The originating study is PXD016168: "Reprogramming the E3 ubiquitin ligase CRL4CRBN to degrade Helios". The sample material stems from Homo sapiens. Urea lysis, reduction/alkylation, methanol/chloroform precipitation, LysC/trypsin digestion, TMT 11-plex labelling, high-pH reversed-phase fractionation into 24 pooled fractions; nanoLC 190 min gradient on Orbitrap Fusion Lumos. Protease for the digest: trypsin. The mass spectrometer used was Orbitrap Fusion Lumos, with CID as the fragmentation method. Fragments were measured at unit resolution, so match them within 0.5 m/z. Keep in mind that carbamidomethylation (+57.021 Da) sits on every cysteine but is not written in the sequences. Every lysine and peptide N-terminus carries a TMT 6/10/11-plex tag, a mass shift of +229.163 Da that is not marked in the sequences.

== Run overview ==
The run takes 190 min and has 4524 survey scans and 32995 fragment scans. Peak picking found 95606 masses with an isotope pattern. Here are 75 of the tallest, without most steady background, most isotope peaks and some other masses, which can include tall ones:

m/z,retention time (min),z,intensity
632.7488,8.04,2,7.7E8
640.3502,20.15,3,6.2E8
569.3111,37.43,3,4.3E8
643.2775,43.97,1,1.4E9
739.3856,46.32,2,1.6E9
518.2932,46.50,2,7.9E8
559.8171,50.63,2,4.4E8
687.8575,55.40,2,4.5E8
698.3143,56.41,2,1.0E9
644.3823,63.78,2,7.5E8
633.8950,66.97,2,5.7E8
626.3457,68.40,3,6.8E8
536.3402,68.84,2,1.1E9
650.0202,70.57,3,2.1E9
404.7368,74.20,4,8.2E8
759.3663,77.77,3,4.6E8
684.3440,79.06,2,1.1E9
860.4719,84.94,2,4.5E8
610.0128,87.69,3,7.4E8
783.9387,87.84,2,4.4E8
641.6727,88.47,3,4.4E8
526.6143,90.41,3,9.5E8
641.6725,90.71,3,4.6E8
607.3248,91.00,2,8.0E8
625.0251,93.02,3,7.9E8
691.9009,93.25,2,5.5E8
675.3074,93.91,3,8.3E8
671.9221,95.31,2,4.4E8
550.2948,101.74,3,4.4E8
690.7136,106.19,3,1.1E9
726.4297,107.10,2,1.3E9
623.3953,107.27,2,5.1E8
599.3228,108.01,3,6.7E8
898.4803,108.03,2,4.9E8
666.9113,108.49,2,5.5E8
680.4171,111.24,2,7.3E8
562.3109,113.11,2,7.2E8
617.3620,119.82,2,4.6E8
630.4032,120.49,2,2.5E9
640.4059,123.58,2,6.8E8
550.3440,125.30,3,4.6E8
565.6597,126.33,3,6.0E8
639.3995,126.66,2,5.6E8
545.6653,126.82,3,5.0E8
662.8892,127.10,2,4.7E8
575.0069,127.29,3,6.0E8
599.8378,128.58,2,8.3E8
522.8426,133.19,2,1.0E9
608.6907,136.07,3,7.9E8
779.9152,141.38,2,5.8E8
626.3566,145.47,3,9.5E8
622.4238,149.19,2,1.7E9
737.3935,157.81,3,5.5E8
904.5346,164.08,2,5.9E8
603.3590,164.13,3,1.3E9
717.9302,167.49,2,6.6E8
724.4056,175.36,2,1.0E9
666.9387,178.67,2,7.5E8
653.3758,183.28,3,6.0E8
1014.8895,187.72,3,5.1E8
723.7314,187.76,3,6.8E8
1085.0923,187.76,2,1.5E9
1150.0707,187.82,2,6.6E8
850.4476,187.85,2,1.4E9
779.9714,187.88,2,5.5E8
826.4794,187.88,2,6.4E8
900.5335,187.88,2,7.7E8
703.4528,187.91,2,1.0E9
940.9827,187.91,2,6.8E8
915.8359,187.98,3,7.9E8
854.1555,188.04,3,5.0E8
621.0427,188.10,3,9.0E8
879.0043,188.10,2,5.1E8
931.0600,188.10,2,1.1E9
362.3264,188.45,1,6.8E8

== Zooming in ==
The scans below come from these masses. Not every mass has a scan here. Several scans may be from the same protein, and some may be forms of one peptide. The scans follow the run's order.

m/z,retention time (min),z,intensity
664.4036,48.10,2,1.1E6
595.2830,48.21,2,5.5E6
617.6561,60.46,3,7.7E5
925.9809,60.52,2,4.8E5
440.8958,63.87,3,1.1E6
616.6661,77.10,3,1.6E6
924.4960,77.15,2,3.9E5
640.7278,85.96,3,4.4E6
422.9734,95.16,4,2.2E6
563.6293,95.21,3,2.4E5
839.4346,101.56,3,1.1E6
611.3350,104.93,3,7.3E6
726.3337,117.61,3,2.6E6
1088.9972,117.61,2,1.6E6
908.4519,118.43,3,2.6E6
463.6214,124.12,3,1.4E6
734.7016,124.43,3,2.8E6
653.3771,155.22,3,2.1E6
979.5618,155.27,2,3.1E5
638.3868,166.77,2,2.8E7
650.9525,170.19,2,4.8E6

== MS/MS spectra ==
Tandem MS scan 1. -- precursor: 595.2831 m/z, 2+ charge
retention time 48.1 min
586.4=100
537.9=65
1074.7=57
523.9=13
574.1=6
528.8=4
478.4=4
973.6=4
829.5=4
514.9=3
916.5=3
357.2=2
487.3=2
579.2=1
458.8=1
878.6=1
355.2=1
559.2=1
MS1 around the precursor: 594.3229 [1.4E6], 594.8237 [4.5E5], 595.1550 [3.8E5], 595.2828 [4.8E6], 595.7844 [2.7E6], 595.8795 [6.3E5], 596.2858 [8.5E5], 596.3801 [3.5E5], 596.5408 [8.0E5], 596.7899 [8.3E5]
Peptide call: ADYSYSGTP [confident, 99%]
From: Protein unc-119 homolog A (UNC119, Q13432)
Annotated peaks: 586.4: p-H2O²⁺; 829.5: b5; 916.5: b6; 973.6: b7; 1074.7: b8

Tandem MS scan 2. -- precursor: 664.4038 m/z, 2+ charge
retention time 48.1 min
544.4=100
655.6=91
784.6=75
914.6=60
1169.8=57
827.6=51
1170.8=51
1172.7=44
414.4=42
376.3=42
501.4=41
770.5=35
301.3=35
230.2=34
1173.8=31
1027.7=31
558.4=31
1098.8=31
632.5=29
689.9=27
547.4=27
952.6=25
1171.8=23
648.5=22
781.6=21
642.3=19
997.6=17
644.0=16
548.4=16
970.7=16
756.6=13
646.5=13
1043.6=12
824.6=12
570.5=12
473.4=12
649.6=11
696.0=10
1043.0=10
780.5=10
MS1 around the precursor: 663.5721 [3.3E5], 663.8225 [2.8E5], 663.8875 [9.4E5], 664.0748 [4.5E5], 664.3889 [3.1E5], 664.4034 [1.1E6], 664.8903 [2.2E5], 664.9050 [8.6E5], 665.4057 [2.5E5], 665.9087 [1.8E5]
Peptide call: ALSGPEPAK [confident, 99%]
From: AF4/FMR2 family member 1 (AFF1, P51825)
Annotated peaks: 301.3: b1; 376.3: y1; 414.4: b2; 473.4: a3; 501.4: b3; 544.4: y3; 558.4: b4; 770.5: y5; 784.6: b6; 827.6: y6; 914.6: y7; 952.6: b8; 1027.7: y8

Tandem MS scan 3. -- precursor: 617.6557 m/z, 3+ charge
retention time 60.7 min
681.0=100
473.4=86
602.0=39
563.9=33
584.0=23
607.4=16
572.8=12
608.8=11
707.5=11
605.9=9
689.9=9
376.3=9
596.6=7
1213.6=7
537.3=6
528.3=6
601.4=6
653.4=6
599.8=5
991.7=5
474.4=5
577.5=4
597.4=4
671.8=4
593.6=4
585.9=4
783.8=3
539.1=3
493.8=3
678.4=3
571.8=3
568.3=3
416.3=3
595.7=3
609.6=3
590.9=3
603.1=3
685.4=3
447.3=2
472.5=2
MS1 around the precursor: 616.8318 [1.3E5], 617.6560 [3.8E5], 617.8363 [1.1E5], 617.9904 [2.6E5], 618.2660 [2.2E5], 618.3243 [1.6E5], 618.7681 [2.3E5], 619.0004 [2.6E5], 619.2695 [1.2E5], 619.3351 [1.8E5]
Peptide call: GEPGTEEGSASFPK [probable, 90%]
From: Cysteine/serine-rich nuclear protein 2 (CSRNP2, Q9H175)
Annotated peaks: 376.3: y1; 416.3: b2; 473.4: y2; 474.4: y2+i; 493.8: b8²⁺; 528.3: b9-H2O²⁺; 537.3: b9²⁺; 563.9: b10-H2O²⁺; 572.8: b10²⁺; 590.9: y9²⁺; 607.4: b11-H2O²⁺; 653.4: b5-H2O; 681.0: b12-H2O²⁺; 689.9: b12²⁺; 707.5: y4; 1213.6: b11-H2O

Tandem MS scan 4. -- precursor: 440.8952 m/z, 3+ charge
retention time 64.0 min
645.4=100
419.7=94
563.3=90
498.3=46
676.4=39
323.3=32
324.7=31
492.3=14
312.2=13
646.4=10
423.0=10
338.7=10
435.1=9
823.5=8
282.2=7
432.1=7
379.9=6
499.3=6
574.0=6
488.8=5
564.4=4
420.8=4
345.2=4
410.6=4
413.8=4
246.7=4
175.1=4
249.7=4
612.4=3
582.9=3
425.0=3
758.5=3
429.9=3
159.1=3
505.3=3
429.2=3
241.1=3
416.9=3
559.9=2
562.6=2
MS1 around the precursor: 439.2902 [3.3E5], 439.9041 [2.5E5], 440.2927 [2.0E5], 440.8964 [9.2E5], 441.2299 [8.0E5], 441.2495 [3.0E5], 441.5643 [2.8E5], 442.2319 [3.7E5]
Peptide call: DM[Oxidation]AIFWHR [confident, 99%]
From: Germinal-center associated nuclear protein (MCM3AP, O60318)
Annotated peaks: 159.1: Imm-W; 175.1: y1; 249.7: y3²⁺; 312.2: y2; 323.3: y4²⁺; 338.7: b4²⁺; 345.2: b1; 379.9: y5²⁺; 435.1: p-H2O³⁺; 488.8: y7²⁺; 492.3: b2; 498.3: y3; 499.3: y3+i; 505.3: b6²⁺; 563.3: b3; 564.4: b3+i; 574.0: b7²⁺; 645.4: y4; 646.4: y4+i; 676.4: b4; 758.5: y5; 823.5: b5

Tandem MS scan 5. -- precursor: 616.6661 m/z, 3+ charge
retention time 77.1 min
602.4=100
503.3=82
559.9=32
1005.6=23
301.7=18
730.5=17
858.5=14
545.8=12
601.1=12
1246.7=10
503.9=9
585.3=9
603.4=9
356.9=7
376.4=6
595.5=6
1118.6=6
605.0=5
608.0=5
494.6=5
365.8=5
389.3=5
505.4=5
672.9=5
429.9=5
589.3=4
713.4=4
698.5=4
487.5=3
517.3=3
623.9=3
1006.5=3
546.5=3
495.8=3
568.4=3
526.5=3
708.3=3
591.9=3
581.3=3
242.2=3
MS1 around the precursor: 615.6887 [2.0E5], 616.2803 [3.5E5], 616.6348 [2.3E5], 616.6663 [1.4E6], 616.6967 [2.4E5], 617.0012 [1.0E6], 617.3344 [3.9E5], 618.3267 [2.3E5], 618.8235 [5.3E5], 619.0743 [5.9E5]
Peptide call: EEELQM[Oxidation]IQPEK [confident, 99%]
From: Signal-regulatory protein gamma (SIRPG, Q9P1W8)
Annotated peaks: 301.7: y3²⁺; 376.4: y1; 429.9: b5²⁺; 495.8: y6²⁺; 503.3: b6²⁺; 505.4: y2; 559.9: y7²⁺ or b7²⁺; 589.3: a3; 602.4: y3; 603.4: y3+i; 623.9: b8²⁺; 730.5: y4 or b4; 858.5: b5; 1005.6: b6; 1006.5: b6+i; 1246.7: b8

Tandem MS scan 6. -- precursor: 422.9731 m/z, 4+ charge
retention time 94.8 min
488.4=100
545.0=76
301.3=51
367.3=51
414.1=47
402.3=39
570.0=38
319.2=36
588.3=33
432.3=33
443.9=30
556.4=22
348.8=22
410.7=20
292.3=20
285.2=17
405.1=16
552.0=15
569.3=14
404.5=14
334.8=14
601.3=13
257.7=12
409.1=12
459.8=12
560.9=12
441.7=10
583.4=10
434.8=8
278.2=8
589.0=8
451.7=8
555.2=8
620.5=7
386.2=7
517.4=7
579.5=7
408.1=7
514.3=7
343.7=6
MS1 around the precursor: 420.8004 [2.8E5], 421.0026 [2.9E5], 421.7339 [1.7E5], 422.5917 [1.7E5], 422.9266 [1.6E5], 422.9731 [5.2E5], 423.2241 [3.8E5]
Peptide call: HFSLGDFSHLGSR [confident, 99%]
From: Capping protein, Arp2/3 and myosin-I linker protein 2 (CARMIL2, Q6F5E8)
Annotated peaks: 257.7: b2²⁺; 285.2: y5²⁺; 301.3: b3²⁺; 319.2: y3; 367.3: b1; 402.3: y7²⁺; 432.3: y4; 434.8: b6-H2O²⁺; 443.9: b6²⁺; 459.8: y8²⁺; 488.4: y9²⁺; 514.3: b2; 517.4: b7²⁺; 545.0: y10²⁺; 552.0: b8-H2O²⁺; 560.9: b8²⁺; 569.3: y5; 579.5: y11-H2O²⁺; 588.3: y11²⁺; 601.3: b3; 620.5: b9-H2O²⁺

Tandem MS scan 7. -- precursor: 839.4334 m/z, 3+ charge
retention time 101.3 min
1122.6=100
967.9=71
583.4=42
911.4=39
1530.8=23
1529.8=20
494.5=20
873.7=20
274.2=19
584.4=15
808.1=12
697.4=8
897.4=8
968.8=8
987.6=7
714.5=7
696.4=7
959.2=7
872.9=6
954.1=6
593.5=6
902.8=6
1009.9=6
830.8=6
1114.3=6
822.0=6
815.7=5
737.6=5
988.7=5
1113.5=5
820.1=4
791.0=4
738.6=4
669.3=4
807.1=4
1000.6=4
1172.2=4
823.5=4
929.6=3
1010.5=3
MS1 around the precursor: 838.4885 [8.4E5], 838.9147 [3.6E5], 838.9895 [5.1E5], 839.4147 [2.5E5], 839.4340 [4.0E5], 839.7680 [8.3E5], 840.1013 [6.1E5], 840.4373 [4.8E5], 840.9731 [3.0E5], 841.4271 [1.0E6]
Peptide call: QLSWNAANATQDPGHLPPDVR [probable, 90%]
From: G-protein-signaling modulator 1 (GPSM1, Q86YR5)
Annotated peaks: 274.2: y2; 494.5: y9²⁺; 583.4: y5; 584.4: y5+i; 696.4: y6; 911.4: b15²⁺; 929.6: b6; 967.9: b16²⁺; 987.6: y9; 988.7: y9+i; 1000.6: b7; 1529.8: b12; 1530.8: b12+i

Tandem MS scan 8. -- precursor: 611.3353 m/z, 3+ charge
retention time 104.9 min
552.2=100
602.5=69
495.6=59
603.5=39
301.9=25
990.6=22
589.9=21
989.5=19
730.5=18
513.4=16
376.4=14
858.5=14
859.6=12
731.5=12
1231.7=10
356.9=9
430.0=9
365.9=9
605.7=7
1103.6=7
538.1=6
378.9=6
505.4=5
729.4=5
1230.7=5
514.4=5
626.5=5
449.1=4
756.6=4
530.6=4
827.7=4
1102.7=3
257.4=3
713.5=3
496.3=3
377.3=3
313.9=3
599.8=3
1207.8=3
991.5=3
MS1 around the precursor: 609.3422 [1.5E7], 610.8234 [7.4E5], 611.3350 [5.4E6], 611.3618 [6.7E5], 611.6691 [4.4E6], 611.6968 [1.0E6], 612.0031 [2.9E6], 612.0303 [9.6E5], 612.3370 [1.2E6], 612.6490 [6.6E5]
Relative to scan 5, the neutral mass is about 15.99 Da lighter. Shared peaks include scan 5's b5, b5²⁺, y1, y2, y3 and y3²⁺. Shifted by that mass, divided by the ion's charge: scan 5's b6 to 989.5, b6²⁺ to 495.6, b8 to 1230.7.
Peptide call: EEELQMIQPEK [confident, 99%]
From: Signal-regulatory protein gamma (SIRPG, Q9P1W8)
Annotated peaks: 301.9: y3²⁺; 356.9: y4-H2O²⁺ or b4-H2O²⁺; 365.9: y4²⁺ or b4²⁺; 376.4: y1; 377.3: y1+i; 430.0: b5²⁺; 495.6: b6²⁺; 505.4: y2; 552.2: y7²⁺ or b7²⁺; 602.5: y3; 605.7: p-H2O³⁺; 730.5: y4 or b4; 858.5: b5; 989.5: b6; 1230.7: b8

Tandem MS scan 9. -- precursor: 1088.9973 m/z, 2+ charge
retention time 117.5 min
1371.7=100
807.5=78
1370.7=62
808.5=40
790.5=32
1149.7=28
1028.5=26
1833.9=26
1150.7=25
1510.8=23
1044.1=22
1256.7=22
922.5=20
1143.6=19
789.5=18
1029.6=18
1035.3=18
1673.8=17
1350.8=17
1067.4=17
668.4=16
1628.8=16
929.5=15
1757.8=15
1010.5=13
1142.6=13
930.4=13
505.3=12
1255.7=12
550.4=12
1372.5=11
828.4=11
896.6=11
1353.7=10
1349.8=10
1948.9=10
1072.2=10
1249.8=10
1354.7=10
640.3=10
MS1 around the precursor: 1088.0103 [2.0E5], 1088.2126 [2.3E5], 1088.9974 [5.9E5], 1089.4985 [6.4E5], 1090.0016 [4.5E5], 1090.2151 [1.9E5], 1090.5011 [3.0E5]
Peptide call: DCYCTVNLDQEEVFR [confident, 99%]
From: Ras GTPase-activating protein 3 (RASA3, Q14644)
Annotated peaks: 505.3: b2; 550.4: y4; 640.3: a3; 668.4: b3; 789.5: y6-H2O; 790.5: y6-NH3; 807.5: y6; 808.5: y6+i; 828.4: b4; 922.5: y7; 929.5: b5; 1010.5: b6-H2O; 1028.5: b6; 1029.6: b6+i; 1142.6: b7; 1149.7: y9; 1150.7: y9+i; 1255.7: b8; 1349.8: y11; 1353.7: b9-NH3; 1354.7: b9-NH3+i; 1370.7: b9

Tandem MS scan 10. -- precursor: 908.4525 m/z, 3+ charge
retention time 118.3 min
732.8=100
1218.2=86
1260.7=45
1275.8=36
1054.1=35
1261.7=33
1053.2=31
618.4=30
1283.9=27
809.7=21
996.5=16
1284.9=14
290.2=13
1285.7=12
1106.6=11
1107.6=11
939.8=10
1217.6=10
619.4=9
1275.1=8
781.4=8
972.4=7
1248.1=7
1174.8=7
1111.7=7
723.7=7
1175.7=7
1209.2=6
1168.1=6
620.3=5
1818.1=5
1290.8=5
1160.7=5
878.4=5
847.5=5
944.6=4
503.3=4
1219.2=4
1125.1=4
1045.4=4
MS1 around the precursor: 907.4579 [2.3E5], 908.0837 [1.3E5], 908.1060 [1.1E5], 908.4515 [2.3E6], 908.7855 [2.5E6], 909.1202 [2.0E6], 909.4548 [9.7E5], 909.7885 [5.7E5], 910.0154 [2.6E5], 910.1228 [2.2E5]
Peptide call: CIDYYSGGDKPYLISGADDR [confident, 99%]
From: Coatomer subunit beta' (COPB2, P35606)
Annotated peaks: 290.2: y2; 503.3: b2; 618.4: b3; 619.4: b3+i; 732.8: y11²⁺; 781.4: b4; 809.7: b10²⁺ or y13-H2O²⁺; 939.8: b12²⁺; 944.6: b5; 972.4: y16²⁺; 996.5: b13²⁺; 1106.6: y10; 1217.6: b18²⁺; 1260.7: b9; 1261.7: b9+i; 1275.1: b19²⁺

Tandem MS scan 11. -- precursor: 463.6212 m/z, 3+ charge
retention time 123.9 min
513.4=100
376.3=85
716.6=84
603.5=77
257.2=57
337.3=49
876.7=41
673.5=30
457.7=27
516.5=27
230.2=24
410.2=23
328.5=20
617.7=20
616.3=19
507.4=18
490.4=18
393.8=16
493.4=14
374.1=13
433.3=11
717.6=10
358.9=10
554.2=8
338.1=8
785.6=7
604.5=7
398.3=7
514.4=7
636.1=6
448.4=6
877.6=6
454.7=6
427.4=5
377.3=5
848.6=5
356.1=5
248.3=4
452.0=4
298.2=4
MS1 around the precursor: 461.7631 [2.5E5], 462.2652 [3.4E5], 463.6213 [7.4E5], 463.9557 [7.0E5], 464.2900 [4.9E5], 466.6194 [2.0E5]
Peptide call: LFLLCHK [confident, 99%]
From: CST complex subunit CTC1 (CTC1, Q2NKJ3)
Annotated peaks: 257.2: y2²⁺; 337.3: y3²⁺; 358.9: b4²⁺; 376.3: y1; 377.3: y1+i; 393.8: y4²⁺; 457.7: p-H2O³⁺; 490.4: b2; 507.4: b6²⁺; 513.4: y2; 514.4: y2+i; 603.5: b3; 604.5: b3+i; 673.5: y3; 716.6: b4; 717.6: b4+i; 876.7: b5; 877.6: b5+i

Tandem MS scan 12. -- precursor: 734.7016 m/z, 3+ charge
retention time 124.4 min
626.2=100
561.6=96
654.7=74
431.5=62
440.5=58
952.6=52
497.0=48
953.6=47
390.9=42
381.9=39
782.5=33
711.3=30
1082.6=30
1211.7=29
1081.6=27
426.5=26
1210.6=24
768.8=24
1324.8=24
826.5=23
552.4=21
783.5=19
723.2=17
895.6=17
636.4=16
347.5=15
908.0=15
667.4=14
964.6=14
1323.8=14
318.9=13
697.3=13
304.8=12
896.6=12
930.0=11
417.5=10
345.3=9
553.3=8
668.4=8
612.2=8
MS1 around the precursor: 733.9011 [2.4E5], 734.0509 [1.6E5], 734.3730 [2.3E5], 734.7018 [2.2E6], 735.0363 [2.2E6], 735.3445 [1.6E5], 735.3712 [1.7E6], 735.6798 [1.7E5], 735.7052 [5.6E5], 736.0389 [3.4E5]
Peptide call: DGPHGSVLEEGLDDYLTR [confident, 99%]
From: Centrosomal protein of 120 kDa (CEP120, Q8N960)
Annotated peaks: 318.9: b4²⁺; 345.3: b1; 347.5: b5²⁺; 390.9: b6²⁺; 440.5: b7²⁺; 497.0: b8²⁺; 552.4: y4; 553.3: y4+i; 561.6: b9²⁺; 626.2: b10²⁺; 636.4: b4; 654.7: b11²⁺; 667.4: y5; 668.4: y5+i; 711.3: b12²⁺; 768.8: b13²⁺; 782.5: y6; 783.5: y6+i; 895.6: y7; 896.6: y7+i; 952.6: y8; 1081.6: y9; 1210.6: y10; 1323.8: y11

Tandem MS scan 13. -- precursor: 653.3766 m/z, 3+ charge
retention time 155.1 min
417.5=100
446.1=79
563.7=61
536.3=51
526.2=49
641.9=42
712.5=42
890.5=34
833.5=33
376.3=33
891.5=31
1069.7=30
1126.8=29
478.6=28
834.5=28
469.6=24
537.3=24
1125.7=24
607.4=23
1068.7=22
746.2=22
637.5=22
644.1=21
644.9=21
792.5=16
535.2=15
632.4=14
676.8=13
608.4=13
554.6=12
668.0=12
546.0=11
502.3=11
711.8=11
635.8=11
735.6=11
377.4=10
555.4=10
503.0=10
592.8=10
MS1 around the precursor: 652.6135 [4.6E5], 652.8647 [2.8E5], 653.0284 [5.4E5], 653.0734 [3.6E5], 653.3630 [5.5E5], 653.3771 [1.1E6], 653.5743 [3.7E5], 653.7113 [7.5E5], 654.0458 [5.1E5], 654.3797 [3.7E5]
Peptide call: LGLQLNSLGPEACK [confident, 99%]
From: NLR family member X1 (NLRX1, Q86UT6)
Annotated peaks: 376.3: y1; 377.4: y1+i; 417.5: y5²⁺; 446.1: y6²⁺; 478.6: b7²⁺; 502.3: y7²⁺; 526.2: b8-H2O²⁺; 535.2: b8²⁺; 536.3: y2; 537.3: y2+i; 546.0: y8²⁺; 554.6: b9-H2O²⁺; 563.7: b9²⁺; 607.4: y3; 711.8: b12²⁺; 833.5: y5; 890.5: y6; 1068.7: b8; 1125.7: b9

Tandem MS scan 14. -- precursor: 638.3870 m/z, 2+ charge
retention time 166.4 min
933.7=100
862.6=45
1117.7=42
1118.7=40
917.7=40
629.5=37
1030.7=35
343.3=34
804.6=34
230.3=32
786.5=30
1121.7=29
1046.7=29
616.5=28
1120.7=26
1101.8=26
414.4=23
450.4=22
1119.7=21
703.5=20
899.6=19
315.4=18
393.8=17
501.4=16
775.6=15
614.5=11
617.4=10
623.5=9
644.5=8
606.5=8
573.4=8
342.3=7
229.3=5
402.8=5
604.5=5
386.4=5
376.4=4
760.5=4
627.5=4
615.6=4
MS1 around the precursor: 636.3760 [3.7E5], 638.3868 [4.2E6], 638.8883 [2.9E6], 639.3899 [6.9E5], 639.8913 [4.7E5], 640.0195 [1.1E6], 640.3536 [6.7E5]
Peptide call: LASMATLLAR [confident, 99%]
From: 28S rRNA (cytosine-C(5))-methyltransferase (NSUN5, Q96P11)
Annotated peaks: 229.3: y2-NH3; 315.4: a1; 342.3: y3-NH3; 343.3: b1; 386.4: a2; 414.4: b2; 501.4: b3; 573.4: y5; 604.5: a4; 614.5: b4-H2O; 615.6: b4-H2O+i; 627.5: y6-NH3; 629.5: p-H2O²⁺; 644.5: y6; 703.5: b5; 775.6: y7; 786.5: b6-H2O; 804.6: b6; 862.6: y8; 899.6: b7-H2O; 917.7: b7; 933.7: y9; 1030.7: b8; 1101.8: b9

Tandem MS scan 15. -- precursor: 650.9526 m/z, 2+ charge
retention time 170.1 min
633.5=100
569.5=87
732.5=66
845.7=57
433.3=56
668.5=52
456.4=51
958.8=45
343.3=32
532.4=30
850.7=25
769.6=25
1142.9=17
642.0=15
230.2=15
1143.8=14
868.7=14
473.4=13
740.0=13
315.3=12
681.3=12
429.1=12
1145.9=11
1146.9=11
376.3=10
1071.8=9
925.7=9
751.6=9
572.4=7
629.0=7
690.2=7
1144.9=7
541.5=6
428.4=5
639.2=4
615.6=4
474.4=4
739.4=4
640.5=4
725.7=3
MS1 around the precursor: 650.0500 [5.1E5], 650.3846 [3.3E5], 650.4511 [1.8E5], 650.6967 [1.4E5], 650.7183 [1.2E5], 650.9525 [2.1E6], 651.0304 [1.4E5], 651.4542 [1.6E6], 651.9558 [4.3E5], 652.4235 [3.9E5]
Peptide call: LLLVTVGK [confident, 99%]
From: Signal-regulatory protein gamma (SIRPG, Q9P1W8)
Annotated peaks: 315.3: a1; 343.3: b1; 376.3: y1; 428.4: a2; 433.3: y2; 456.4: b2; 532.4: y3; 541.5: a3; 569.5: b3; 615.6: y4-H2O; 633.5: y4; 640.5: a4; 642.0: p-H2O²⁺; 668.5: b4; 732.5: y5; 751.6: b5-H2O; 769.6: b5; 845.7: y6; 850.7: b6-H2O; 868.7: b6; 925.7: b7; 958.8: y7

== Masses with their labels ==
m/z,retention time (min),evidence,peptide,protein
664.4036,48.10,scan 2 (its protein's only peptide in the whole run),ALSGPEPAK,AFF1 (rests on one peptide)
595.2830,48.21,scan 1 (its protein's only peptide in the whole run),ADYSYSGTP,UNC119 (rests on one peptide)
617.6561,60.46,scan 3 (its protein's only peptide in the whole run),GEPGTEEGSASFPK,CSRNP2 (rests on one peptide)
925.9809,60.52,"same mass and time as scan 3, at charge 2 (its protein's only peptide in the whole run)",GEPGTEEGSASFPK,CSRNP2 (rests on one peptide)
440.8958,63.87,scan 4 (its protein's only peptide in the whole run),DM[Oxidation]AIFWHR,MCM3AP (rests on one peptide)
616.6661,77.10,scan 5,EEELQM[Oxidation]IQPEK,SIRPG
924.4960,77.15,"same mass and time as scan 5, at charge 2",EEELQM[Oxidation]IQPEK,SIRPG
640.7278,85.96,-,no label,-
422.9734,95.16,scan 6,HFSLGDFSHLGSR,CARMIL2
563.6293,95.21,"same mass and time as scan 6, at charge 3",HFSLGDFSHLGSR,CARMIL2
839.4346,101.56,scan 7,QLSWNAANATQDPGHLPPDVR,GPSM1
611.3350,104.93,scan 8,EEELQMIQPEK,SIRPG
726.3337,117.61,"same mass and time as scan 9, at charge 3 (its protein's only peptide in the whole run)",DCYCTVNLDQEEVFR,RASA3 (rests on one peptide)
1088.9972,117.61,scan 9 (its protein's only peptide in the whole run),DCYCTVNLDQEEVFR,RASA3 (rests on one peptide)
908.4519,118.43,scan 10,CIDYYSGGDKPYLISGADDR,COPB2
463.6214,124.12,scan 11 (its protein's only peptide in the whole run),LFLLCHK,CTC1 (rests on one peptide)
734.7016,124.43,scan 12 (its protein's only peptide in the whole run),DGPHGSVLEEGLDDYLTR,CEP120 (rests on one peptide)
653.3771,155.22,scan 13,LGLQLNSLGPEACK,NLRX1
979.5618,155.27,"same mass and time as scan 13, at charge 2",LGLQLNSLGPEACK,NLRX1
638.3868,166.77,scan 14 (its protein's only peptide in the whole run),LASMATLLAR,NSUN5 (rests on one peptide)
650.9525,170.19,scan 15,LLLVTVGK,SIRPG

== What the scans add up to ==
- Scans 5, 8 and 15: 2 peptides of Signal-regulatory protein gamma (SIRPG, Q9P1W8). These scans cover residues 29-47 of its 387 residues.